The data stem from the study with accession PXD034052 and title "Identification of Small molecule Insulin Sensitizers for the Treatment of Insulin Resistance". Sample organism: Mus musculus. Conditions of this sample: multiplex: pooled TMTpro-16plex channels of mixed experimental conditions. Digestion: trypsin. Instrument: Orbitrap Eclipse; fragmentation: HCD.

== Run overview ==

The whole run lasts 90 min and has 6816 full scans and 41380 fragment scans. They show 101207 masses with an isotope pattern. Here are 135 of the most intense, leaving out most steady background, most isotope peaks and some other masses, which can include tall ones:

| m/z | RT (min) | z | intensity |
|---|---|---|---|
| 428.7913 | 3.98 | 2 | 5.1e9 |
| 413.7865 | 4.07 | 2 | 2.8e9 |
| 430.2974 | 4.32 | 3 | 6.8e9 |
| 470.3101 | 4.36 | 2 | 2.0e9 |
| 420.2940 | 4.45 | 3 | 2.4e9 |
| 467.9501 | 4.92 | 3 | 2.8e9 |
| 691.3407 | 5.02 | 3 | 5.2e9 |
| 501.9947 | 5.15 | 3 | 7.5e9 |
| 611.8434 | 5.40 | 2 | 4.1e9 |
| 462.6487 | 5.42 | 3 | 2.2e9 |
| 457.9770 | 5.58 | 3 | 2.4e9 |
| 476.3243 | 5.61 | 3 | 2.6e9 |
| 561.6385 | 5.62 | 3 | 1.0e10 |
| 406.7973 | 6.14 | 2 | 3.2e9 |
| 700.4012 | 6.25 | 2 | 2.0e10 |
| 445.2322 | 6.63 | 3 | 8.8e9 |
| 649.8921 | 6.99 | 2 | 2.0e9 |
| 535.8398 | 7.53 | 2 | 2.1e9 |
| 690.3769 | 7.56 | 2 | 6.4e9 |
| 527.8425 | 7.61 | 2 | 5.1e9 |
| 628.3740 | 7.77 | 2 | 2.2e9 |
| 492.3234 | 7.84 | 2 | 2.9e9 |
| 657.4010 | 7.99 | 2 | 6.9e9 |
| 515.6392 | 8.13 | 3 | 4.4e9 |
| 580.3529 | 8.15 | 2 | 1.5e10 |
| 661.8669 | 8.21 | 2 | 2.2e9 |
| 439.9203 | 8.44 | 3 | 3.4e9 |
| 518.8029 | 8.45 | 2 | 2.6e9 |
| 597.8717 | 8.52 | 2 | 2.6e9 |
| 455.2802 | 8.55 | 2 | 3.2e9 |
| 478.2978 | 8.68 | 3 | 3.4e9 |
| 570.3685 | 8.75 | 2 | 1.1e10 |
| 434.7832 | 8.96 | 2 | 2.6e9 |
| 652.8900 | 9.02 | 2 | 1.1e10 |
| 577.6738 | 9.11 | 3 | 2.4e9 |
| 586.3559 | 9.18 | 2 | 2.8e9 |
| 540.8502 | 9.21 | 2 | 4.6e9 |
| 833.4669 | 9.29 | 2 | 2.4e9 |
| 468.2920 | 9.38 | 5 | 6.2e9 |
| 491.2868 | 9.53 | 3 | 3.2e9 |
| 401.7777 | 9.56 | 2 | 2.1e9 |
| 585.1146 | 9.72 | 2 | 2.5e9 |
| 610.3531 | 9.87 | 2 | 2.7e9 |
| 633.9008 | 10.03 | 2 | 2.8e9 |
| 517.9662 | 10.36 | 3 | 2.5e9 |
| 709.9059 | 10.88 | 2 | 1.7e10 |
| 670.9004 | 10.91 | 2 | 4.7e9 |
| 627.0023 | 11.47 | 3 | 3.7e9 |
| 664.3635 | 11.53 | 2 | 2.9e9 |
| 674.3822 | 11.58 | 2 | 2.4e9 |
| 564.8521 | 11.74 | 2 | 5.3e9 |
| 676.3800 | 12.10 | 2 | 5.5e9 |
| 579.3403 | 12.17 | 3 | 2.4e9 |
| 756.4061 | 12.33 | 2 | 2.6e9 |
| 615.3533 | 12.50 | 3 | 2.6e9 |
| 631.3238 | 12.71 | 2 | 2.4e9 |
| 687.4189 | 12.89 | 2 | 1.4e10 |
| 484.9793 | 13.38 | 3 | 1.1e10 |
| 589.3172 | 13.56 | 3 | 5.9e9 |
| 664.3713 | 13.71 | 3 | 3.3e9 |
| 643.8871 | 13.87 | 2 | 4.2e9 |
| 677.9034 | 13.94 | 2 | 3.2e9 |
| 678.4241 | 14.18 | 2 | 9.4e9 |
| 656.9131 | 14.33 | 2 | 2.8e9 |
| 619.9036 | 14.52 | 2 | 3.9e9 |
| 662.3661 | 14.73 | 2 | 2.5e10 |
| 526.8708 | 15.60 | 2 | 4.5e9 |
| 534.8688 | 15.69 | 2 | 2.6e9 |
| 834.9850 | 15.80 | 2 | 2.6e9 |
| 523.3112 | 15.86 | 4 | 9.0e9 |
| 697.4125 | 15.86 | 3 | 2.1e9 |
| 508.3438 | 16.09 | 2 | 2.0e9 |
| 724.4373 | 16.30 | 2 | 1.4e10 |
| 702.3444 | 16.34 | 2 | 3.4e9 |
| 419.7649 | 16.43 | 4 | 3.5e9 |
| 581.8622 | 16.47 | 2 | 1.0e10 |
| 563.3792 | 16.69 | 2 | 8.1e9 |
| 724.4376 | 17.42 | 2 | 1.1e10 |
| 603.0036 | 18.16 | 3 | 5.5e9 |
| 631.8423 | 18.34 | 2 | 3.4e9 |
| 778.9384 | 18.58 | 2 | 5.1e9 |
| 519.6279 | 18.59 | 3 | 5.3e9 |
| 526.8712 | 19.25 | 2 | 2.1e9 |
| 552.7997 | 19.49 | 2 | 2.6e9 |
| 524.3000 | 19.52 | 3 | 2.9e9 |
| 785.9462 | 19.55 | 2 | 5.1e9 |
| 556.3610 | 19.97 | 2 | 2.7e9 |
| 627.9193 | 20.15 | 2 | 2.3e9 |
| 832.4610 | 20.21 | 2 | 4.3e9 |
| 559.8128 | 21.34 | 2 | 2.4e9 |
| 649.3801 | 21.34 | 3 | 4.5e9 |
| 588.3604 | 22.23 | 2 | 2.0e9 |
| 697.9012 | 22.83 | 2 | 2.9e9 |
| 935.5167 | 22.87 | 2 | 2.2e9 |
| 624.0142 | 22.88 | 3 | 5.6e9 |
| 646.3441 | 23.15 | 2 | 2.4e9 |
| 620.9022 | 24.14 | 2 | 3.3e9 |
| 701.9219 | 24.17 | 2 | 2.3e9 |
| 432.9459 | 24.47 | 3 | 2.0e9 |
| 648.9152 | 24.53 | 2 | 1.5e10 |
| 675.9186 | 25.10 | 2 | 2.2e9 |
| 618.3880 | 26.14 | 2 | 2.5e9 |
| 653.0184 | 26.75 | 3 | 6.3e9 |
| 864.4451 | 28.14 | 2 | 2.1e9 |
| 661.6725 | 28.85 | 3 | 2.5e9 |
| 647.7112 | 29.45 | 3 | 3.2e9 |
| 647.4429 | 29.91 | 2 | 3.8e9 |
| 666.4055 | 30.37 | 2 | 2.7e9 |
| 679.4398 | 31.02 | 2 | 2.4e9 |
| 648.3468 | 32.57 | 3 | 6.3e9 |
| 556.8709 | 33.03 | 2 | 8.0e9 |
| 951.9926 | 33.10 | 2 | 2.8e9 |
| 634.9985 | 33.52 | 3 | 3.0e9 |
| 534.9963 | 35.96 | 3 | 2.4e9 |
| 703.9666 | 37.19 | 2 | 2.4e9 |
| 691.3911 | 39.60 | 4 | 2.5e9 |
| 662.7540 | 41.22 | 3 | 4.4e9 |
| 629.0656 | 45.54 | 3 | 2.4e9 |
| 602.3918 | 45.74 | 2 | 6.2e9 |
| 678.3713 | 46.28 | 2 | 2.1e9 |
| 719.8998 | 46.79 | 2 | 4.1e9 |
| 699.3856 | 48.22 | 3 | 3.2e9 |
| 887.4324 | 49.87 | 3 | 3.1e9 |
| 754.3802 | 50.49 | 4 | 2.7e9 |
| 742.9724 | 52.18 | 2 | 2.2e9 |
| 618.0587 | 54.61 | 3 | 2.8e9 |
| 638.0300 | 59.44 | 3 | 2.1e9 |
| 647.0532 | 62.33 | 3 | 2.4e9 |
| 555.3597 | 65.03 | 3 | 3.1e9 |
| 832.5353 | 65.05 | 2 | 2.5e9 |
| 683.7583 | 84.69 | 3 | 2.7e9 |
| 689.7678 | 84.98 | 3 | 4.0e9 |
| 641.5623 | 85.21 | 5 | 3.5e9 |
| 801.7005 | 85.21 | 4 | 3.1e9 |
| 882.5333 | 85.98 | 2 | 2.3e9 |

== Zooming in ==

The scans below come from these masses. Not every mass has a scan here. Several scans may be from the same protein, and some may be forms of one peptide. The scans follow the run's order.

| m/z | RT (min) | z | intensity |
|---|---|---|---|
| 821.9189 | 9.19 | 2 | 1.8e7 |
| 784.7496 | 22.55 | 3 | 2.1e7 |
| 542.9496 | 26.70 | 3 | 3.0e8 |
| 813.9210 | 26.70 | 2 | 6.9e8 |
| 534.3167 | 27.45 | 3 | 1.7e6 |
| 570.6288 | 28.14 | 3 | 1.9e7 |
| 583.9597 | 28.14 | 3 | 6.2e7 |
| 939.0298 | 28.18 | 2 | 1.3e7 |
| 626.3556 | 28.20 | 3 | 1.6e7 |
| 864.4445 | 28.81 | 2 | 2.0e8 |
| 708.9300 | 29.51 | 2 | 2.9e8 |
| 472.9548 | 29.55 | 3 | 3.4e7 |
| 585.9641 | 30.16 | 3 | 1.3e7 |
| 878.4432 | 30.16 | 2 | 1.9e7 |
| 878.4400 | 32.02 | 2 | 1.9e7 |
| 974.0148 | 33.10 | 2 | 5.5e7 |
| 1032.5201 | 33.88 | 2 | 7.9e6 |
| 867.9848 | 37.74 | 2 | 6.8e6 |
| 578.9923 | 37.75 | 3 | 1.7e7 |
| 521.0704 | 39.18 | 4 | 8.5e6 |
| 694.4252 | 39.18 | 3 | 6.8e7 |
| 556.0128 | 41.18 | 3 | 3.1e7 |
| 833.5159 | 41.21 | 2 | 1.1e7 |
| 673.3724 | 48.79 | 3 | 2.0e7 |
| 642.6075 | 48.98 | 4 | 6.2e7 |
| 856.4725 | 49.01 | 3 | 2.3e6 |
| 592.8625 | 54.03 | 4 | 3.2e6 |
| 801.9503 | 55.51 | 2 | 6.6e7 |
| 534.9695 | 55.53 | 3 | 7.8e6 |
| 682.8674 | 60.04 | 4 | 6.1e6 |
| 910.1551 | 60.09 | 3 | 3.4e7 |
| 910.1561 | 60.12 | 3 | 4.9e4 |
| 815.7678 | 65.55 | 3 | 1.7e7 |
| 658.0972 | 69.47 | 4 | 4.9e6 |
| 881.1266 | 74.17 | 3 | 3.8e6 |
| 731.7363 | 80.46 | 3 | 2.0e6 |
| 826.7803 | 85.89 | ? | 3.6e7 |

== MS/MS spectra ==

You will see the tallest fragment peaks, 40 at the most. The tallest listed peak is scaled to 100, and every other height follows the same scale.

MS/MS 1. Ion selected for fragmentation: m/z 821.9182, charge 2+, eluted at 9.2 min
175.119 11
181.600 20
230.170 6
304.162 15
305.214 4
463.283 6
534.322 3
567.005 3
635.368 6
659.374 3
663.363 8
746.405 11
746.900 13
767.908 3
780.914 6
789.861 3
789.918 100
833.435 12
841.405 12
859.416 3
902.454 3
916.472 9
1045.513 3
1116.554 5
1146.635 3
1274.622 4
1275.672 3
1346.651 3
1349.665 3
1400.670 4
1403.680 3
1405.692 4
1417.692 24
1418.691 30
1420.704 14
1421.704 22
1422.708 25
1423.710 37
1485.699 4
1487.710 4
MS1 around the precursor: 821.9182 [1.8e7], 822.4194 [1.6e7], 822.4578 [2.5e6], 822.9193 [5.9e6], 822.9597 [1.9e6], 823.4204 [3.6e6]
Labelled peaks: 175.119 y1+ | 304.162 y2+ | 305.214 cleaved tag | 463.283 b2+ | 534.322 b3+ | 635.368 a4+ | 659.374 y5+ | 663.363 b4+ | 746.405 y6+ | 789.918 prec-CH4SO++ | 833.435 y7+ | 916.472 y8-CH4SO+ | 1045.513 y9-CH4SO+ | 1116.554 y10-CH4SO+ | 1146.635 b9-CH4SO+ | 1275.672 b10-CH4SO+
Candidates, best first: {"(tmtpro)-GTAEM(ox)SSILEER": 0.90}
Protein: ATP synthase F(1) complex subunit alpha, mitochondrial (Atp5f1a, Q03265)

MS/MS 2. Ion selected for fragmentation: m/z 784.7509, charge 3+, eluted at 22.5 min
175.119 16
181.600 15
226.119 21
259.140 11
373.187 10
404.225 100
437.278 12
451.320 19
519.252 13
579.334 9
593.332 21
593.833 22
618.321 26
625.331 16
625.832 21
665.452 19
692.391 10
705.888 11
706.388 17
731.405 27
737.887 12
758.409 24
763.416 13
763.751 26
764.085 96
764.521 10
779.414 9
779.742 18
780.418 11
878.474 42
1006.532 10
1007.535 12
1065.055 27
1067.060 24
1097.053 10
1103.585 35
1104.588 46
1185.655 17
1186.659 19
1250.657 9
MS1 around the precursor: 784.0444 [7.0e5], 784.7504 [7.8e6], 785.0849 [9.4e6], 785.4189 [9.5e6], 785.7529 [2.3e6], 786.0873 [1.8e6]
Labelled peaks: 175.119 y1+ | 259.140 y2-NH3+ | 373.187 int(PQF) | 404.225 y4+ | 519.252 y5+ | 618.321 y6+ | 625.331 b8++ | 625.832 b8++ 13C | 731.405 y7+ | 737.887 b10++ | 763.416 prec-CH4SO+++ | 763.751 prec-CH4SO+++ 13C | 878.474 y8+ | 1006.532 y9+ | 1007.535 y9+ 13C | 1103.585 y10+ | 1104.588 y10+ 13C | 1185.655 b8-CH4SO+ | 1186.659 b8-CH4SO+ 13C
Candidates, best first: {"(tmtpro)-RPTELM(ox)SNPQFIVDGATR": 0.90}
Protein: Calpain-1 catalytic subunit (Capn1, O35350)

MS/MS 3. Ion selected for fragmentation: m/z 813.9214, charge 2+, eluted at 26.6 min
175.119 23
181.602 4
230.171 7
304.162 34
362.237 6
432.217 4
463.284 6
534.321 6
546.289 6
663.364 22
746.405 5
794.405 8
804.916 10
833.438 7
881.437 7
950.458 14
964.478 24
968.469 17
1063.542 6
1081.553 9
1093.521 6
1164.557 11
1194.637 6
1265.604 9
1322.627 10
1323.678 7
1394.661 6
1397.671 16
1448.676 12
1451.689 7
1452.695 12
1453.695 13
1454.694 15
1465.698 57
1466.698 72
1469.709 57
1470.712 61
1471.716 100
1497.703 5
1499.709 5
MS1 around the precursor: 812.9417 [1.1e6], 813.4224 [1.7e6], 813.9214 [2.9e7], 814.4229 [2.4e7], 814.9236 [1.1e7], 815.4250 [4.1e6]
Compared with scan 1, the neutral mass is about 15.99 Da lighter. Recurring here: that scan's b2+, b3+, b4+, y1+, y2+, y6+ and y7+.
Labelled peaks: 175.119 y1+ | 304.162 y2+ | 362.237 b1+ | 463.284 b2+ | 534.321 b3+ | 546.289 y4+ | 663.364 b4+ | 746.405 y6+ | 794.405 b5+ | 804.916 prec-H2O++ | 833.438 y7+ | 881.437 b6+ | 950.458 b7-H2O+ | 964.478 y8+ | 968.469 b7+ | 1063.542 b8-H2O+ | 1081.553 b8+ | 1093.521 y9+ | 1164.557 y10+ | 1194.637 b9+ | 1265.604 y11+ | 1323.678 b10+
Candidates, best first: {"(tmtpro)-GTAEMSSILEER": 0.99}
Protein: ATP synthase F(1) complex subunit alpha, mitochondrial (Atp5f1a, Q03265)

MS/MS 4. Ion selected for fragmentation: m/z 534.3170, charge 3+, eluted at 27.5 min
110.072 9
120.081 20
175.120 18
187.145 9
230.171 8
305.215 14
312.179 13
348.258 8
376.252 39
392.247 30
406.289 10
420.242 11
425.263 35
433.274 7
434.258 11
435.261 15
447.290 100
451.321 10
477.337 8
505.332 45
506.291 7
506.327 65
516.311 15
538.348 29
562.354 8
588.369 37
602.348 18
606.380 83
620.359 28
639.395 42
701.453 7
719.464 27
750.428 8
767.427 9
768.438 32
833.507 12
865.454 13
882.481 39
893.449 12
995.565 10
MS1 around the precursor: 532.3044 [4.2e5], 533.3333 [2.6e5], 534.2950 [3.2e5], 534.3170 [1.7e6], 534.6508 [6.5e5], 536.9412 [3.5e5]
Labelled peaks: 110.072 imm. H | 175.120 y1+ | 305.215 cleaved tag | 312.179 y2+ | 392.247 b1+ | 425.263 y3+ | 477.337 a2+ | 505.332 b2+ | 538.348 y4+ | 588.369 b3-H2O+ | 606.380 b3+ | 639.395 y5+ | 701.453 b4-H2O+ | 719.464 b4+ | 750.428 y6-H2O+ | 768.438 y6+ | 833.507 b5+ | 865.454 y7-NH3+ | 882.481 y7+ | 995.565 y8+
Candidates, best first: {"(tmtpro)-SLTLNETILHR": 0.99}
Protein: Calpain-1 catalytic subunit (Capn1, O35350)

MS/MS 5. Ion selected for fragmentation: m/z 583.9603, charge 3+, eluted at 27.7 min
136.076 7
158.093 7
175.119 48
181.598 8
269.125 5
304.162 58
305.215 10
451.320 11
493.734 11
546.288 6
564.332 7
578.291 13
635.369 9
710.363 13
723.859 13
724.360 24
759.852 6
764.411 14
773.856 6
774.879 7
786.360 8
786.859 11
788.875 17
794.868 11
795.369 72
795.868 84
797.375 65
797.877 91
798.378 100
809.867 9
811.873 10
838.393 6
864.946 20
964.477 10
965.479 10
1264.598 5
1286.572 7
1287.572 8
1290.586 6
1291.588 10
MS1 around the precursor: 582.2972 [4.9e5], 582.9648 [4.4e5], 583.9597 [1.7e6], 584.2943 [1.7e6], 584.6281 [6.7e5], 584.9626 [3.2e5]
Labelled peaks: no ion series assigned
Candidates, best first: none found

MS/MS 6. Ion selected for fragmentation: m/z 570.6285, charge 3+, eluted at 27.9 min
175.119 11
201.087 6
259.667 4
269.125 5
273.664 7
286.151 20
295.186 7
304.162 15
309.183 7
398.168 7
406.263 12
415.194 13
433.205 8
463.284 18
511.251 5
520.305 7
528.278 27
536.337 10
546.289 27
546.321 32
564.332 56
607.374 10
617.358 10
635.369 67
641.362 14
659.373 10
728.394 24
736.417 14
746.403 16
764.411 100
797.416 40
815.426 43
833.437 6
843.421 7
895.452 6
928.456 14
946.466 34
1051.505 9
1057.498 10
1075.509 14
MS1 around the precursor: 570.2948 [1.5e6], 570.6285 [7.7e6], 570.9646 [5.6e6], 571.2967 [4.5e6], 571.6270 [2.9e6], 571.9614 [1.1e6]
Labelled peaks: 175.119 y1+ | 201.087 int(AE) | 269.125 y2-NH3+ | 286.151 y2+ | 398.168 y3-NH3+ | 406.263 b1+ | 415.194 y3+ | 463.284 b2+ | 511.251 y4-NH3+ | 528.278 y4+ | 536.337 a3+ | 546.321 b3-H2O+ | 564.332 b3+ | 607.374 a4+ | 617.358 b4-H2O+ | 635.369 b4+ | 641.362 y5+ | 728.394 y6+ | 736.417 a5+ | 746.403 b5-H2O+ | 764.411 b5+ | 797.416 y7-H2O+ | 815.426 y7+ | 895.452 b6+ | 928.456 y8-H2O+ | 946.466 y8+ | 1051.505 b8-H2O+ | 1057.498 y9-H2O+ | 1075.509 y9+
Candidates, best first: {"(tmtpro)-TGTAEMSSILEE(-h2o)R": 0.45, "(tmtpro)-TGTAEMSSILE(-h2o)ER": 0.15, "(tmtpro)-TGTAEMSS(-h2o)ILEER": 0.15, "(tmtpro)-TGTAEMS(-h2o)SILEER": 0.15}
Positional isomers that this scan does not fully resolve.
Protein: ATP synthase F(1) complex subunit alpha, mitochondrial (Atp5f1a, Q03265)

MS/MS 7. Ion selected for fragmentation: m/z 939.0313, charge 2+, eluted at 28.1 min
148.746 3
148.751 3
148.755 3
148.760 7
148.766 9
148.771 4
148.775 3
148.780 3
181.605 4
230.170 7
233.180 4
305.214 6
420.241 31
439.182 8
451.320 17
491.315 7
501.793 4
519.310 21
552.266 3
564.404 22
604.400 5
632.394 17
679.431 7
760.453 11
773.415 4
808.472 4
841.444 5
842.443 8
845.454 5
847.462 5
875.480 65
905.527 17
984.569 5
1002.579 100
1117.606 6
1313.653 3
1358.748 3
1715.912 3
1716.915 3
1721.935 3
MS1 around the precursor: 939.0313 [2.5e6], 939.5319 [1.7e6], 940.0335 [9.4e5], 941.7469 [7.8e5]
Labelled peaks: 305.214 cleaved tag | 420.241 b1+ | 439.182 int(DPPE) | 451.320 y1+ | 491.315 a2+ | 501.793 y6++ | 519.310 b2+ | 552.266 int(PPEDL) | 564.404 y2+ | 604.400 a3+ | 632.394 b3+ | 679.431 y3+ | 760.453 b4+ | 808.472 y4+ | 875.480 b5+ | 905.527 y5+ | 984.569 y6-H2O+ | 1002.579 y6+ | 1117.606 y7+ | 1313.653 b9+ | 1358.748 y9+
Candidates, best first: {"(tmtpro)-DVIQDPPEDLK(tmtpro)": 0.99}
Protein: Piezo-type mechanosensitive ion channel component 1 (Piezo1, E2JF22)

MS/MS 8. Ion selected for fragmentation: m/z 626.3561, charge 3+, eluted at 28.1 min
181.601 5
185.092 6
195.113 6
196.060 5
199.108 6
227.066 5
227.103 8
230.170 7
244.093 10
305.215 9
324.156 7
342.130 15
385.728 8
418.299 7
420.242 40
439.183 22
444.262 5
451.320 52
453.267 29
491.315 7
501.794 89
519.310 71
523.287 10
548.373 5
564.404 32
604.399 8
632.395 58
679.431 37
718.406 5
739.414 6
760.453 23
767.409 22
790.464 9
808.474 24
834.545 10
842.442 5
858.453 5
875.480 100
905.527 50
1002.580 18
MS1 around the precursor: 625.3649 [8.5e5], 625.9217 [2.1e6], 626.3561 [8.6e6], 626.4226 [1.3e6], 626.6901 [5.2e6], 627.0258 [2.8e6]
The same neutral mass as scan 7, at another charge and at about the same time. Recurring here: scan 7's b5+, y1+, y2+, y3+, y4+, y5+, y6+ and y6++.
Labelled peaks: 195.113 int(PP) | 199.108 int(PE-CO) | 227.103 int(PE) | 244.093 int(QD) | 305.215 cleaved tag | 324.156 int(PPE) | 342.130 int(PED) | 420.242 b1+ | 439.183 int(DPPE) | 444.262 y5-H2O++ | 451.320 y1+ | 453.267 y5++ | 491.315 a2+ | 501.794 y6++ | 519.310 b2+ | 564.404 y2+ | 604.399 a3+ | 632.395 b3+ | 679.431 y3+ | 760.453 b4+ | 790.464 y4-H2O+ | 808.474 y4+ | 858.453 b5-NH3+ | 875.480 b5+ | 905.527 y5+ | 1002.580 y6+
Candidates, best first: {"(tmtpro)-DVIQDPPEDLK(tmtpro)": 0.99}
Protein: Piezo-type mechanosensitive ion channel component 1 (Piezo1, E2JF22)

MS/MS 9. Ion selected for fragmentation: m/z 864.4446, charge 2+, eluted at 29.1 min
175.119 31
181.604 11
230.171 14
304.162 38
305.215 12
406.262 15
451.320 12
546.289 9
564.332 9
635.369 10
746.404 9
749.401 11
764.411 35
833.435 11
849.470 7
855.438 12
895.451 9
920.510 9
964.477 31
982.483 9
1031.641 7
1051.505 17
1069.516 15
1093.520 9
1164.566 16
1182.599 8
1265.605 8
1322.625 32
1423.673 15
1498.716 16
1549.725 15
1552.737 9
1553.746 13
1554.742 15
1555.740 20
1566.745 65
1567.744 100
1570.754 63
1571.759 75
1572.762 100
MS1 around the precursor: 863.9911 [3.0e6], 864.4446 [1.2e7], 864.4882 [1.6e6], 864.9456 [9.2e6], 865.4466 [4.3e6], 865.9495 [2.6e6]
Against scan 3, the neutral mass is about 101.05 Da heavier. Recurring here: scan 3's y2+, y4+, y6+, y7+, y8+, y9+, y10+ and y11+. Moved by the same mass: scan 3's b2+ to 564.332 (b3+ here), b3+ to 635.369 (b4+ here), b4+ to 764.411 (b5+ here), b5+ to 895.451 (b6+ here), b6+ to 982.483 (b7+ here).
Labelled peaks: 175.119 y1+ | 304.162 y2+ | 305.215 cleaved tag | 406.262 b1+ | 546.289 y4+ | 564.332 b3+ | 635.369 b4+ | 746.404 y6+ | 764.411 b5+ | 833.435 y7+ | 855.438 prec-H2O++ | 895.451 b6+ | 964.477 y8+ | 982.483 b7+ | 1051.505 b8-H2O+ | 1069.516 b8+ | 1093.520 y9+ | 1164.566 y10+ | 1182.599 b9+ | 1265.605 y11+ | 1322.625 y12+
Candidates, best first: {"(tmtpro)-TGTAEMSSILEER": 0.99}
Protein: ATP synthase F(1) complex subunit alpha, mitochondrial (Atp5f1a, Q03265)

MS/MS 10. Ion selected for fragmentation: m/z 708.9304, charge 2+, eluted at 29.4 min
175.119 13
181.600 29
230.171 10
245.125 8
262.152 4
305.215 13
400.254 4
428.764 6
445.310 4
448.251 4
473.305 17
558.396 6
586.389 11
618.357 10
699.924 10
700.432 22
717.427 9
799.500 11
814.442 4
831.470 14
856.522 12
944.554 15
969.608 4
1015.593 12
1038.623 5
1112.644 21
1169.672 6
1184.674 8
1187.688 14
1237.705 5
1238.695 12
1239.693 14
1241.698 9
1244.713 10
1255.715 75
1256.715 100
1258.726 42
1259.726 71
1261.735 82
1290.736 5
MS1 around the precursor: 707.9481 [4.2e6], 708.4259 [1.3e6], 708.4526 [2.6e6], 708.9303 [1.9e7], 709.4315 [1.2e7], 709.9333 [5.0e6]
Labelled peaks: 175.119 y1+ | 245.125 y2-NH3+ | 262.152 y2+ | 305.215 cleaved tag | 445.310 a2+ | 448.251 y4+ | 473.305 b2+ | 558.396 a3+ | 586.389 b3+ | 618.357 y6+ | 699.924 prec-H2O++ | 700.432 b4+ | 717.427 y7+ | 799.500 b5+ | 814.442 y8-NH3+ | 831.470 y8+ | 856.522 b6+ | 944.554 y9+ | 969.608 b7+ | 1015.593 y10+ | 1038.623 b8-H2O+
Candidates, best first: {"(tmtpro)-PAINVGLSVSR": 0.99}
Protein: ATP synthase F(1) complex subunit alpha, mitochondrial (Atp5f1a, Q03265)

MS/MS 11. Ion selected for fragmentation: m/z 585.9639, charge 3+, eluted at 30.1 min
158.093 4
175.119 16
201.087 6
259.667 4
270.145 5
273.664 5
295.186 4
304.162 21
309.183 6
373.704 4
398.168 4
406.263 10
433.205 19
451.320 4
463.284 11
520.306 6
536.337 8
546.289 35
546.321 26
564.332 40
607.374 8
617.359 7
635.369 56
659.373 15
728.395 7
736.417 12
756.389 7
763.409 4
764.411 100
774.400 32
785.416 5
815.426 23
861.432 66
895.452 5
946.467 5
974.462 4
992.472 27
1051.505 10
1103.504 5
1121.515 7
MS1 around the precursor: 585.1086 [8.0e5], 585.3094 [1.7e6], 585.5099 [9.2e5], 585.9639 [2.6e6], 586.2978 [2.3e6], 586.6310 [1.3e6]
Against scan 9, this peptide measures about 28.00 Da heavier. Recurring here: scan 9's b1+, b3+, b4+, b5+, b6+, y1+, y2+ and y4+. Moved by the same mass: that scan's y6+ to 774.400, y7+ to 861.432, y8+ to 992.472, y9+ to 1121.515.
Labelled peaks: 158.093 y1-NH3+ | 175.119 y1+ | 201.087 int(AE) | 304.162 y2+ | 406.263 b1+ | 433.205 y3+ | 463.284 b2+ | 536.337 a3+ | 546.289 y4+ | 546.321 b3-H2O+ | 564.332 b3+ | 607.374 a4+ | 617.359 b4-H2O+ | 635.369 b4+ | 659.373 y5+ | 736.417 a5+ | 756.389 y6-H2O+ | 764.411 b5+ | 774.400 y6+ | 861.432 y7+ | 895.452 b6+ | 974.462 y8-H2O+ | 992.472 y8+ | 1103.504 y9-H2O+ | 1121.515 y9+
Candidates, best first: {"(tmtpro)-TGTAEMSS(fo)ILEER": 0.85, "other": 0.15}
Protein: ATP synthase F(1) complex subunit alpha, mitochondrial (Atp5f1a, Q03265)

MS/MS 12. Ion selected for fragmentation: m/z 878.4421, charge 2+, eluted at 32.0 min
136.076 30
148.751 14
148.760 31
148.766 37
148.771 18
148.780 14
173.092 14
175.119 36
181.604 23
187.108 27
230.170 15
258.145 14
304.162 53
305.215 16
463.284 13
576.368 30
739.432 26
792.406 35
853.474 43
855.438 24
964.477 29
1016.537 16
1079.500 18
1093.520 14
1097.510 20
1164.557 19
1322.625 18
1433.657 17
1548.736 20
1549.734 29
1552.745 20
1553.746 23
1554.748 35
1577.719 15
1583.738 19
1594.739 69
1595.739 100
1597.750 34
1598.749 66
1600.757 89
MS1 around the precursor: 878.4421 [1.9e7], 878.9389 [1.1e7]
Relative to scan 9, this peptide measures about 27.99 Da heavier. Recurring here: that scan's y1+, y2+, y8+, y9+, y10+ and y12+. Moved by the same mass: that scan's b5+ to 792.406, b8+ to 1097.510.
Labelled peaks: 175.119 y1+ | 304.162 y2+ | 305.215 cleaved tag | 463.284 a2+ | 792.406 b5+ | 964.477 y8+ | 1079.500 b8-H2O+ | 1093.520 y9+ | 1097.510 b8+ | 1164.557 y10+ | 1322.625 y12+
Candidates, best first: {"(tmtpro)-T(fo)GTAEMSSILEER": 0.55, "(tmtpro)-TGT(fo)AEMSSILEER": 0.35}
Positional isomers that this scan does not fully resolve.
Protein: ATP synthase F(1) complex subunit alpha, mitochondrial (Atp5f1a, Q03265)

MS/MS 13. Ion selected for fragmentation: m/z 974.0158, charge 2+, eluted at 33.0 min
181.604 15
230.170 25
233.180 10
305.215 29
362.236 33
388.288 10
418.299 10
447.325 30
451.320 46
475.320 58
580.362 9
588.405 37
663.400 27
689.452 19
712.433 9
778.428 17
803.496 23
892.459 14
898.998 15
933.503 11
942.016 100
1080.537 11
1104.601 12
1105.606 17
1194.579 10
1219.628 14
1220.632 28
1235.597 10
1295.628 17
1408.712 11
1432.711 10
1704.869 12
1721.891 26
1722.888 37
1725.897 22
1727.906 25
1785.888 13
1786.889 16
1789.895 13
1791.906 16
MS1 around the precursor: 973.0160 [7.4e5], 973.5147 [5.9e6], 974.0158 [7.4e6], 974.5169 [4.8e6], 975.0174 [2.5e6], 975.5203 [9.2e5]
Labelled peaks: 305.215 cleaved tag | 418.299 b1+ | 451.320 y1+ | 712.433 y3+ | 892.459 b5+ | 1235.597 b8+
Candidates, best first: {"(tmtpro)-LSEEEIDDNFK(tmtpro)": 0.70, "other": 0.30}
Protein: Calpain-1 catalytic subunit (Capn1, O35350), if the peptide is right

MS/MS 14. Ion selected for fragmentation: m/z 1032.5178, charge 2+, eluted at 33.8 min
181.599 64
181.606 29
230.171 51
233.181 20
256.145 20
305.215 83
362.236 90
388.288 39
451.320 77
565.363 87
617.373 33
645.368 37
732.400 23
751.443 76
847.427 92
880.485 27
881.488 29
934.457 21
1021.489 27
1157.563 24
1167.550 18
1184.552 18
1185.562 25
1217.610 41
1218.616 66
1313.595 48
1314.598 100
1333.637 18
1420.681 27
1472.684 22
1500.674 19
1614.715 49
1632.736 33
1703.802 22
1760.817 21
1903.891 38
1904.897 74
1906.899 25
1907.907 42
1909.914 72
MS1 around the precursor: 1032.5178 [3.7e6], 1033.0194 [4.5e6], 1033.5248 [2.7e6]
Labelled peaks: 305.215 cleaved tag | 362.236 b1+ | 451.320 y1+ | 565.363 y2+ | 617.373 a3+ | 645.368 b3+ | 732.400 b4+ | 751.443 y3+ | 847.427 b5+ | 880.485 y4+ | 881.488 y4+ 13C | 934.457 b6+ | 1021.489 b7+ | 1184.552 b8+ | 1185.562 b8+ 13C | 1217.610 y7+ | 1313.595 b9+
Candidates, best first: {"(tmtpro)-GPWSDSSYEWNK(tmtpro)": 0.99}
Protein: Calpain-1 catalytic subunit (Capn1, O35350)

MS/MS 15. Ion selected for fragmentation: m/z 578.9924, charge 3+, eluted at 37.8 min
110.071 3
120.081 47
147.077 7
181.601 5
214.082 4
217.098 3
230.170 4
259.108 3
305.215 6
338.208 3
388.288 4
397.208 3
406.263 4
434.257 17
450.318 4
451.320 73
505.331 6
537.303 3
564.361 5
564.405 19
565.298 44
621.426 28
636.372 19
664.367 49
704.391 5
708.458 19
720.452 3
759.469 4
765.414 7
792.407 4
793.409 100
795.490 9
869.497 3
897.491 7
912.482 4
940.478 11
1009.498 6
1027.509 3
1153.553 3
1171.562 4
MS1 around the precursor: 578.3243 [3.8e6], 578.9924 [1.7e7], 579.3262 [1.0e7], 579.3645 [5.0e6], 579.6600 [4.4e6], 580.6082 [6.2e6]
Labelled peaks: 120.081 imm. F | 305.215 cleaved tag | 406.263 a1+ | 434.257 b1+ | 451.320 y1+ | 537.303 a2+ | 564.405 y2+ | 565.298 b2+ | 621.426 y3+ | 636.372 a3+ | 664.367 b3+ | 708.458 y4+ | 765.414 a4+ | 793.409 b4+ | 795.490 y5+ | 912.482 a5+ | 940.478 b5+ | 1009.498 b6-H2O+ | 1027.509 b6+ | 1153.553 b8-H2O+ | 1171.562 b8+
Candidates, best first: {"(tmtpro)-EMVEFSSGLK(tmtpro)": 0.99}
Protein: ATP synthase F(1) complex subunit alpha, mitochondrial (Atp5f1a, Q03265)

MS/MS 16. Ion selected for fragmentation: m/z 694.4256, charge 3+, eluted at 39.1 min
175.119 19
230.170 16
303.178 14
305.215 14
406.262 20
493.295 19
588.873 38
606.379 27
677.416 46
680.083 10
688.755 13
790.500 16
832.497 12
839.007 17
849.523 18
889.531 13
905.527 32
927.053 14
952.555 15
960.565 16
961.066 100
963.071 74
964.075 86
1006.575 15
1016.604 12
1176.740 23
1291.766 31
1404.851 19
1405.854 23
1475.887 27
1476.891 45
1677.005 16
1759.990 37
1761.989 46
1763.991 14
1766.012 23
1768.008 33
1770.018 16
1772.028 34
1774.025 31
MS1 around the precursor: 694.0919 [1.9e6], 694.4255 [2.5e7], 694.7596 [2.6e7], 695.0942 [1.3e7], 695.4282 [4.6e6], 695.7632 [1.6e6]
Labelled peaks: 175.119 y1+ | 305.215 cleaved tag | 406.262 b1+ | 493.295 b2+ | 588.873 y7++ | 606.379 b3+ | 677.416 b4+ | 688.755 prec-NH3+++ | 790.500 b5+ | 832.497 y4-NH3+ | 849.523 y4+ | 905.527 b6+ | 1006.575 b7+ | 1176.740 y7+ | 1291.766 y8+ | 1404.851 y9+ | 1405.854 y9+ 13C | 1475.887 y10+ | 1476.891 y10+ 13C
Candidates, best first: {"(tmtpro)-TSIAIDTIINQK(tmtpro)R": 0.99}
Protein: ATP synthase F(1) complex subunit alpha, mitochondrial (Atp5f1a, Q03265)

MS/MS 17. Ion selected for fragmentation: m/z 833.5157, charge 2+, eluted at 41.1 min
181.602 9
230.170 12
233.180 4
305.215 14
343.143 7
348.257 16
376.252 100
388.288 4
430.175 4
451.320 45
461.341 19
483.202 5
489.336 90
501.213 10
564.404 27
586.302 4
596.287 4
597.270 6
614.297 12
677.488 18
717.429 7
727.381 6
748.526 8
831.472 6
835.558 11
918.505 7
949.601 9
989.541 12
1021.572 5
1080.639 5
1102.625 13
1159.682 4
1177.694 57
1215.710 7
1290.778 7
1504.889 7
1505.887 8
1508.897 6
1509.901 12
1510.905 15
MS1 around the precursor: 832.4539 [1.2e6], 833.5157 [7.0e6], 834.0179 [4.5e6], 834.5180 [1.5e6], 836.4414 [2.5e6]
Labelled peaks: 305.215 cleaved tag | 343.143 int(PMN) | 348.257 a1+ | 376.252 b1+ | 430.175 int(PMNS) | 451.320 y1+ | 461.341 a2+ | 489.336 b2+ | 501.213 int(PMNSA) | 564.404 y2+ | 614.297 int(PMNSAL) | 677.488 y3+ | 717.429 b4+ | 748.526 y4+ | 831.472 b5+ | 835.558 y5+ | 918.505 b6+ | 949.601 y6+ | 989.541 b7+ | 1080.639 y7+ | 1102.625 b8+ | 1159.682 y8-H2O+ | 1177.694 y8+ | 1215.710 b9+ | 1290.778 y9+
Candidates, best first: {"(tmtpro)-AIPMNSALIK(tmtpro)": 0.99}
Protein: Piezo-type mechanosensitive ion channel component 1 (Piezo1, E2JF22)

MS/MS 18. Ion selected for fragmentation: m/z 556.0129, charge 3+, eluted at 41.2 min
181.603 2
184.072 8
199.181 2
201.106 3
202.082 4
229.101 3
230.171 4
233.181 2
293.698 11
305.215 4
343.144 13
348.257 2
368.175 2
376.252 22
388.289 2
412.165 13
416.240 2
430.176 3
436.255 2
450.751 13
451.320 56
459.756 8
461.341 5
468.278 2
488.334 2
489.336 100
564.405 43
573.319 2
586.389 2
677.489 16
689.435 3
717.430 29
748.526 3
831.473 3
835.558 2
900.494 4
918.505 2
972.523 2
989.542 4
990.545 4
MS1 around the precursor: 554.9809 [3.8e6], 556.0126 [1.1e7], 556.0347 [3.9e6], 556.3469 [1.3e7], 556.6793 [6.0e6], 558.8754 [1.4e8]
The same neutral mass as scan 17, in a different charge state and at about the same time. The peaks in common include scan 17's b5+, b6+, b7+, y1+, y2+, y3+, y4+ and y5+.
Labelled peaks: 184.072 int(NS-H2O) | 201.106 int(PM-CO) | 202.082 int(NS) | 229.101 int(PM) | 305.215 cleaved tag | 343.144 int(PMN) | 348.257 a1+ | 376.252 b1+ | 430.176 int(PMNS) | 451.320 y1+ | 461.341 a2+ | 489.336 b2+ | 564.405 y2+ | 586.389 b3+ | 677.489 y3+ | 689.435 a4+ | 717.430 b4+ | 748.526 y4+ | 831.473 b5+ | 835.558 y5+ | 900.494 b6-H2O+ | 918.505 b6+ | 972.523 b7-NH3+ | 989.542 b7+ | 990.545 b7+ 13C
Candidates, best first: {"(tmtpro)-AIPMNSALIK(tmtpro)": 0.99}
Protein: Piezo-type mechanosensitive ion channel component 1 (Piezo1, E2JF22)

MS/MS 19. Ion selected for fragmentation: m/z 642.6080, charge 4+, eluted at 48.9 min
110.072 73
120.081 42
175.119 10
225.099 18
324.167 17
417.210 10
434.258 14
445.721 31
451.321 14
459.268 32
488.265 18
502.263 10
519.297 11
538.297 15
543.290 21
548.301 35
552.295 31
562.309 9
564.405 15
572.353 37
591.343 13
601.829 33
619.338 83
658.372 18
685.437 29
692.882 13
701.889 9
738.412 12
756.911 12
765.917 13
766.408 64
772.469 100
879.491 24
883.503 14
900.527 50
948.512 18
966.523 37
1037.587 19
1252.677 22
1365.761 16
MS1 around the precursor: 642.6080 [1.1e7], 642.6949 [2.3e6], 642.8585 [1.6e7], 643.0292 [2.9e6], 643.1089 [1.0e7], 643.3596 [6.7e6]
Labelled peaks: 110.072 imm. H | 120.081 imm. F | 175.119 y1+ | 225.099 int(SH) | 324.167 int(SHV) | 434.258 b1+ | 459.268 y4+ | 519.297 y9++ | 543.290 b7-H2O++ | 548.301 b2+ | 552.295 b7++ | 572.353 y5+ | 591.343 a3+ | 601.829 b8++ | 619.338 b3+ | 658.372 b9++ | 685.437 y6+ | 692.882 b10-H2O++ | 701.889 b10++ | 738.412 a4+ | 756.911 b11-H2O++ | 765.917 b11++ | 766.408 b4+ | 772.469 y7+ | 879.491 b5+ | 883.503 y8-NH3+ | 900.527 y8+ | 948.512 b6-H2O+ | 966.523 b6+ | 1037.587 y9+ | 1252.677 y11+ | 1365.761 y12+
Candidates, best first: {"(tmtpro)-ENAFLSHVISQHQSLLGNIR": 0.99}
Protein: ATP synthase F(1) complex subunit alpha, mitochondrial (Atp5f1a, Q03265)

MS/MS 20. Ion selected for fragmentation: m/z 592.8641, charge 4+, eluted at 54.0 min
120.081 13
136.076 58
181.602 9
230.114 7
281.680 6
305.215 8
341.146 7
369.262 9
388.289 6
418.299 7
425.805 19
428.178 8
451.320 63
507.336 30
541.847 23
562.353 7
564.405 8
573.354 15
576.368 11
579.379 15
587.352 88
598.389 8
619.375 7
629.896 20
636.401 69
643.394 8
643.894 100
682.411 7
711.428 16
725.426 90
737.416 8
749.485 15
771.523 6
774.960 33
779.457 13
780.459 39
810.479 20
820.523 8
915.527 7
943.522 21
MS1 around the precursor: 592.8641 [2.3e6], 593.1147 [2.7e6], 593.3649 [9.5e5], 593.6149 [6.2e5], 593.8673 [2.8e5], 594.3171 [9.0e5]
Labelled peaks: 136.076 imm. Y | 281.680 y2-NH3++ | 305.215 cleaved tag | 369.262 b1++ | 425.805 b2++ | 451.320 y1+ | 507.336 b3++ | 562.353 y2-NH3+ | 579.379 y2+ | 587.352 b4++ | 619.375 y3-NH3+ | 636.401 y3+ | 643.894 b5++ | 725.426 b6++ | 749.485 y4+ | 774.960 b7++ | 810.479 b8++ | 820.523 y5+
Candidates, best first: {"(tmtpro)-K(tmtpro)LYC(cam)IYVAIGQK(tmtpro)": 0.99}
Protein: ATP synthase F(1) complex subunit alpha, mitochondrial (Atp5f1a, Q03265)

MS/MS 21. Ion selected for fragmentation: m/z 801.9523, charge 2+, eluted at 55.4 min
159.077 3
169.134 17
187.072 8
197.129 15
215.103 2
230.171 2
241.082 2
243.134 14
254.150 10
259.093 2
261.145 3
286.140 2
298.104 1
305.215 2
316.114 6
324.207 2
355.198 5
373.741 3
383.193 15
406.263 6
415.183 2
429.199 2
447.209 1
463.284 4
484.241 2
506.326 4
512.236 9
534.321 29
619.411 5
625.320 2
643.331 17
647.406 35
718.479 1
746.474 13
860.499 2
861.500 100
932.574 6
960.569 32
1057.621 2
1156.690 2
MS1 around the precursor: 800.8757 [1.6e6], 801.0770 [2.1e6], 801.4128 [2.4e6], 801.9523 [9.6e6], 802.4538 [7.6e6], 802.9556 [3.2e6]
Labelled peaks: 159.077 int(GE-CO) | 169.134 int(VP-CO) | 187.072 int(GE) | 197.129 int(VP) | 215.103 int(VD) | 241.082 int(EE-H2O) | 243.134 y2-H2O+ | 254.150 int(PVG) | 259.093 int(EE) | 261.145 y2+ | 286.140 int(VGE) | 298.104 int(GEE-H2O) | 305.215 cleaved tag | 316.114 int(GEE) | 383.193 int(PVGE) | 406.263 b1+ | 415.183 int(VGEE) | 429.199 y4-H2O+ | 447.209 y4+ | 463.284 b2+ | 506.326 a3+ | 512.236 int(PVGEE) | 534.321 b3+ | 619.411 a4+ | 625.320 y6-H2O+ | 643.331 y6+ | 647.406 b4+ | 718.479 a5+ | 746.474 b5+ | 861.500 b6+ | 932.574 a7+ | 960.569 b7+ | 1057.621 b8+ | 1156.690 b9+
Candidates, best first: {"(tmtpro)-TGAIVDVPVGEEL": 0.99}
Protein: ATP synthase F(1) complex subunit alpha, mitochondrial (Atp5f1a, Q03265)

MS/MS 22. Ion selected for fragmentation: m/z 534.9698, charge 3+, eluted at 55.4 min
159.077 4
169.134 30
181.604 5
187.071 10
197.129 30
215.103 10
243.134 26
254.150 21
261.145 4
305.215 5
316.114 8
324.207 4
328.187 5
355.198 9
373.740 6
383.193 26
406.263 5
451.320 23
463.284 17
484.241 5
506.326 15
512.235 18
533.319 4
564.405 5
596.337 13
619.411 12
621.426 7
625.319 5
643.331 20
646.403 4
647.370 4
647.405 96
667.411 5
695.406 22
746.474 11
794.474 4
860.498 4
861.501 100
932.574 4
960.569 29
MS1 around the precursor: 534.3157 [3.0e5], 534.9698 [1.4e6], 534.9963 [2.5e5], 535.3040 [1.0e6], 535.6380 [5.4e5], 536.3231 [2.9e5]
Same neutral mass as scan 21, at another charge and at about the same time. The peaks in common include scan 21's b1+, b2+, b4+, b5+, b6+, b7+, y2+ and y6+.
Labelled peaks: 159.077 int(GE-CO) | 169.134 int(VP-CO) | 187.071 int(GE) | 197.129 int(VP) | 215.103 int(VD) | 243.134 y2-H2O+ | 254.150 int(PVG) | 261.145 y2+ | 305.215 cleaved tag | 316.114 int(GEE) | 328.187 int(IVD) | 383.193 int(PVGE) | 406.263 b1+ | 463.284 b2+ | 506.326 a3+ | 512.235 int(PVGEE) | 619.411 a4+ | 625.319 y6-H2O+ | 643.331 y6+ | 647.405 b4+ | 746.474 b5+ | 861.501 b6+ | 932.574 a7+ | 960.569 b7+
Candidates, best first: {"(tmtpro)-TGAIVDVPVGEEL": 0.99}
Protein: ATP synthase F(1) complex subunit alpha, mitochondrial (Atp5f1a, Q03265)

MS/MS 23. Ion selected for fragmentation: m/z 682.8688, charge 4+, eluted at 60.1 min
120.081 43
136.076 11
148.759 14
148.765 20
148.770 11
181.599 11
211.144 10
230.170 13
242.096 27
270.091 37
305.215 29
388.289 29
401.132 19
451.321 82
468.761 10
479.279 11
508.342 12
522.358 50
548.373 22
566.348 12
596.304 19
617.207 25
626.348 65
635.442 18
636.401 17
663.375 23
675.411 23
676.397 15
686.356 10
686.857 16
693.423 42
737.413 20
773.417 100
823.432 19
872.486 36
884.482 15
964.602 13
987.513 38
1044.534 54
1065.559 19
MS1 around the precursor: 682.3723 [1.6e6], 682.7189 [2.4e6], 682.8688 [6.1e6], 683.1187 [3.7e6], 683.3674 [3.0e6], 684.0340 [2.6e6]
Labelled peaks: 120.081 imm. F | 305.215 cleaved tag | 451.321 y1+ | 566.348 y2+ | 596.304 b3+ | 737.413 y4+ | 823.432 b5+ | 884.482 y5+ | 1065.559 b7+
Candidates, best first: {"(tmtpro)-GM(ox)SLNLEPDNVGVVVFGNDK(tmtpro)": 0.90}
Protein: ATP synthase F(1) complex subunit alpha, mitochondrial (Atp5f1a, Q03265)

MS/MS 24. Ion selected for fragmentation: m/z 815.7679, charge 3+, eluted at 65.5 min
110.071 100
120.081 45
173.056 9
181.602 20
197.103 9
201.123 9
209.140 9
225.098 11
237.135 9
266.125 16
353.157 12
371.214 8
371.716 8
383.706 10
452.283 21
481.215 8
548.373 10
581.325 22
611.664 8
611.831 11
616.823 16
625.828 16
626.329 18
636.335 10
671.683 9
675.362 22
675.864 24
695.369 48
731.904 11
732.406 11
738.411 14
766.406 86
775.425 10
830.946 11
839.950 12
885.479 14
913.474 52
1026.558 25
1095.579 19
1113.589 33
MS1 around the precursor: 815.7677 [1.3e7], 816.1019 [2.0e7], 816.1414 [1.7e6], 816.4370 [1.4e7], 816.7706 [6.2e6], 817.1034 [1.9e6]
Labelled peaks: 110.071 imm. H | 120.081 imm. F | 173.056 y2-NH3+ | 197.103 int(SH-CO) | 201.123 int(LS) | 209.140 int(HV-CO) | 225.098 int(SH) | 237.135 int(HV) | 266.125 int(QH) | 353.157 int(SQH) | 452.283 b1+ | 481.215 int(SQHQ) | 581.325 b2+ | 616.823 b8-H2O++ | 625.828 b8++ | 626.329 b8++ 13C | 675.362 b9++ | 675.864 b9++ 13C | 695.369 b3+ | 731.904 b10++ | 732.406 b10++ 13C | 738.411 a4+ | 766.406 b4+ | 775.425 b11++ | 885.479 a5+ | 913.474 b5+ | 1026.558 b6+ | 1095.579 b7-H2O+ | 1113.589 b7+
Candidates, best first: {"(tmtpro)-FENAFLSHVISQHQSLLGN": 0.99}
Protein: ATP synthase F(1) complex subunit alpha, mitochondrial (Atp5f1a, Q03265)

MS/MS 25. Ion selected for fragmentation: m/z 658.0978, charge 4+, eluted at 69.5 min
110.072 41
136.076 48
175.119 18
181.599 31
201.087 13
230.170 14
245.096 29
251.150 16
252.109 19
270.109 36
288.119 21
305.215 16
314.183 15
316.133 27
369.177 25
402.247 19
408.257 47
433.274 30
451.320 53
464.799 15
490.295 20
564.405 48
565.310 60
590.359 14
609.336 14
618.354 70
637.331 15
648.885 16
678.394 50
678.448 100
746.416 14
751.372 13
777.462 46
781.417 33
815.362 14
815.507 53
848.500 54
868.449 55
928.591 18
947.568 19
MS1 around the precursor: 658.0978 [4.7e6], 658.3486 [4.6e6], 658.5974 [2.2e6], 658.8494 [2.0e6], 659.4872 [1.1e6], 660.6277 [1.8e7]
Labelled peaks: 136.076 imm. Y | 175.119 y1+ | 245.096 int(PM(ox)) | 305.215 cleaved tag | 314.183 y3-NH3+ | 316.133 int(PM(ox)A) | 402.247 y4+ | 433.274 b1+ | 490.295 b2+ | 565.310 y5+ | 590.359 a3+ | 618.354 b3+ | 678.394 y6+ | 777.462 y7+ | 781.417 b4+ | 848.500 y8+ | 868.449 b5+ | 947.568 y9+
Candidates, best first: {"(tmtpro)-QGQYSPM(ox)AIEEQVAVIYAGVR": 0.99}
Protein: ATP synthase F(1) complex subunit alpha, mitochondrial (Atp5f1a, Q03265)

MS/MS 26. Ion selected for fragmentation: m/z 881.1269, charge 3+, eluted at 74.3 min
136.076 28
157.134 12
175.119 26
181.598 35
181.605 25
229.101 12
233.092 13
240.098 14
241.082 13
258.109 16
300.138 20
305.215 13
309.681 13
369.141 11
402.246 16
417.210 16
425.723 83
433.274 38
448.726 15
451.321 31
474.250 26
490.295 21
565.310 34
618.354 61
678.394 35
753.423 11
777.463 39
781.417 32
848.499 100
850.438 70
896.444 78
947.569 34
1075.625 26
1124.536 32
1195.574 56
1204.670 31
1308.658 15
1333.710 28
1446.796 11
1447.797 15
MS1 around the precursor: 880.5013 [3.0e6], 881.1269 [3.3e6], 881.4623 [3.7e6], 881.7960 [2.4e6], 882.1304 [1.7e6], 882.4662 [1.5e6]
Against scan 25, the neutral mass is about 12.00 Da heavier. The peaks in common include scan 25's b4+, y1+, y4+, y5+, y6+, y7+, y8+ and y9+.
Labelled peaks: 136.076 imm. Y | 175.119 y1+ | 229.101 int(PM) | 240.098 int(EQ-H2O) | 258.109 int(EQ) | 300.138 int(PMA) | 305.215 cleaved tag | 402.246 y4+ | 433.274 b1+ | 490.295 b2+ | 565.310 y5+ | 618.354 b3+ | 678.394 y6+ | 753.423 a4+ | 777.463 y7+ | 781.417 b4+ | 848.499 y8+ | 896.444 b5+ | 947.569 y9+ | 1075.625 y10+ | 1124.536 b7+ | 1195.574 b8+ | 1204.670 y11+ | 1308.658 b9+ | 1333.710 y12+ | 1446.796 y13+ | 1447.797 y13+ 13C
Candidates, best first: {"(tmtpro)-QGQYS(fo)PMAIEEQVAVIYAGVR": 0.90}
Protein: ATP synthase F(1) complex subunit alpha, mitochondrial (Atp5f1a, Q03265)

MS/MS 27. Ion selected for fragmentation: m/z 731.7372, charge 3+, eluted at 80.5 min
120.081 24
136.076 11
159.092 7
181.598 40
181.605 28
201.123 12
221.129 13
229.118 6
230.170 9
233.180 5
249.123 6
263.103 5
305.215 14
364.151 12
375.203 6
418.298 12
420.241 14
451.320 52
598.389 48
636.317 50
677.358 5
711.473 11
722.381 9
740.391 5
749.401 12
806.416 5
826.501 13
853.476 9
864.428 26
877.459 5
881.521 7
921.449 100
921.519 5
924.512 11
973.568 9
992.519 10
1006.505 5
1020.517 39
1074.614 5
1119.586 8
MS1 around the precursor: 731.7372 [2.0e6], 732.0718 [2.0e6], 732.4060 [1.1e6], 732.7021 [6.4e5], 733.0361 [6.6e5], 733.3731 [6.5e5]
Labelled peaks: 120.081 imm. F | 201.123 int(VT) | 221.129 int(TF-CO) | 229.118 int(DL) | 249.123 int(TF) | 263.103 int(FD) | 305.215 cleaved tag | 364.151 int(TFD) | 420.241 b1+ | 451.320 y1+ | 598.389 y2+ | 636.317 b3+ | 711.473 y3+ | 749.401 b4+ | 826.501 y4+ | 864.428 b5+ | 921.449 b6+ | 973.568 y5+ | 992.519 a7+ | 1020.517 b7+ | 1074.614 y6+ | 1119.586 b8+
Candidates, best first: {"(tmtpro)-DTDLDGVVTFDLFK(tmtpro)": 0.99}
Protein: Calpain-1 catalytic subunit (Capn1, O35350)

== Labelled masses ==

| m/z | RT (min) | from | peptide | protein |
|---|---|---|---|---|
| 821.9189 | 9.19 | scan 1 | (tmtpro)-GTAEM(ox)SSILEER | Atp5f1a |
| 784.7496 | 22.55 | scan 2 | (tmtpro)-RPTELM(ox)SNPQFIVDGATR | Capn1 |
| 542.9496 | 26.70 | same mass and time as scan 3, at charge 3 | (tmtpro)-GTAEMSSILEER | Atp5f1a |
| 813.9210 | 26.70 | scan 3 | (tmtpro)-GTAEMSSILEER | Atp5f1a |
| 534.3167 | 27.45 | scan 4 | (tmtpro)-SLTLNETILHR | Capn1 |
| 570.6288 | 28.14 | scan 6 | (tmtpro)-TGTAEMSSILEE(-h2o)R (site uncertain) | Atp5f1a |
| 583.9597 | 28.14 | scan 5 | unknown | - |
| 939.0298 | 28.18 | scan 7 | (tmtpro)-DVIQDPPEDLK(tmtpro) | Piezo1 |
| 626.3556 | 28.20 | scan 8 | (tmtpro)-DVIQDPPEDLK(tmtpro) | Piezo1 |
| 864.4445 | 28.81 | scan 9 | (tmtpro)-TGTAEMSSILEER | Atp5f1a |
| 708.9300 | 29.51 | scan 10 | (tmtpro)-PAINVGLSVSR | Atp5f1a |
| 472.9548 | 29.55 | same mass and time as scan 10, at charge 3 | (tmtpro)-PAINVGLSVSR | Atp5f1a |
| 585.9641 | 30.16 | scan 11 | (tmtpro)-TGTAEMSS(fo)ILEER | Atp5f1a |
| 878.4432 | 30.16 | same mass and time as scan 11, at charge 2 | (tmtpro)-TGTAEMSS(fo)ILEER | Atp5f1a |
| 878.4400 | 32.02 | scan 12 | (tmtpro)-T(fo)GTAEMSSILEER (site uncertain) | Atp5f1a |
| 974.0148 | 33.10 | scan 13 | (tmtpro)-LSEEEIDDNFK(tmtpro) (uncertain) | Capn1, if the peptide is right |
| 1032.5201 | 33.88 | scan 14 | (tmtpro)-GPWSDSSYEWNK(tmtpro) | Capn1 |
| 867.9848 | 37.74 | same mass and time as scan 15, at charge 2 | (tmtpro)-EMVEFSSGLK(tmtpro) | Atp5f1a |
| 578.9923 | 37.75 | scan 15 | (tmtpro)-EMVEFSSGLK(tmtpro) | Atp5f1a |
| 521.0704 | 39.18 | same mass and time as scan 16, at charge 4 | (tmtpro)-TSIAIDTIINQK(tmtpro)R | Atp5f1a |
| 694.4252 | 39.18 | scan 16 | (tmtpro)-TSIAIDTIINQK(tmtpro)R | Atp5f1a |
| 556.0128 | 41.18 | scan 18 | (tmtpro)-AIPMNSALIK(tmtpro) | Piezo1 |
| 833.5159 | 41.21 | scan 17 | (tmtpro)-AIPMNSALIK(tmtpro) | Piezo1 |
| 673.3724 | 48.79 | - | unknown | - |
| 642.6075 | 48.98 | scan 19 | (tmtpro)-ENAFLSHVISQHQSLLGNIR | Atp5f1a |
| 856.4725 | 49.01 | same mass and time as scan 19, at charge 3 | (tmtpro)-ENAFLSHVISQHQSLLGNIR | Atp5f1a |
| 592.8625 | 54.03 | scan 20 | (tmtpro)-K(tmtpro)LYC(cam)IYVAIGQK(tmtpro) | Atp5f1a |
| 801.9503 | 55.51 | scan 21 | (tmtpro)-TGAIVDVPVGEEL | Atp5f1a |
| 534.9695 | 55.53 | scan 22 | (tmtpro)-TGAIVDVPVGEEL | Atp5f1a |
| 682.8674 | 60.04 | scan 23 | (tmtpro)-GM(ox)SLNLEPDNVGVVVFGNDK(tmtpro) | Atp5f1a |
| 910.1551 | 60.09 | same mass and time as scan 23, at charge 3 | (tmtpro)-GM(ox)SLNLEPDNVGVVVFGNDK(tmtpro) | Atp5f1a |
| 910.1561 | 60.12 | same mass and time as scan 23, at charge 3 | (tmtpro)-GM(ox)SLNLEPDNVGVVVFGNDK(tmtpro) | Atp5f1a |
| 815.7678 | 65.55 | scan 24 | (tmtpro)-FENAFLSHVISQHQSLLGN | Atp5f1a |
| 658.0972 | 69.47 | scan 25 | (tmtpro)-QGQYSPM(ox)AIEEQVAVIYAGVR | Atp5f1a |
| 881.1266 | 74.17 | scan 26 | (tmtpro)-QGQYS(fo)PMAIEEQVAVIYAGVR | Atp5f1a |
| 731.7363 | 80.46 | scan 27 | (tmtpro)-DTDLDGVVTFDLFK(tmtpro) | Capn1 |
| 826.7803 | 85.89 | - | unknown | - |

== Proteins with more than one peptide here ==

- Scans 1, 3, 6, 9, 10, 11, 12, 15, 16, 19, 20, 21, 22, 23, 24, 25 and 26: 11 peptides of ATP synthase F(1) complex subunit alpha, mitochondrial (Atp5f1a, Q03265). These scans cover residues 46-58, 94-123, 134-146, 219-231, 241-252, 406-416, 473-493 and 507-527 of its 553 residues.
- Scans 2, 4, 14 and 27: 4 peptides of Calpain-1 catalytic subunit (Capn1, O35350). These scans cover residues 87-104, 123-133, 305-316 and 692-705 of its 713 residues. Scan 13 may belong here too.
- Scans 7, 8, 17 and 18: 2 peptides of Piezo-type mechanosensitive ion channel component 1 (Piezo1, E2JF22). These scans cover residues 1069-1078 and 1869-1879 of its 2547 residues.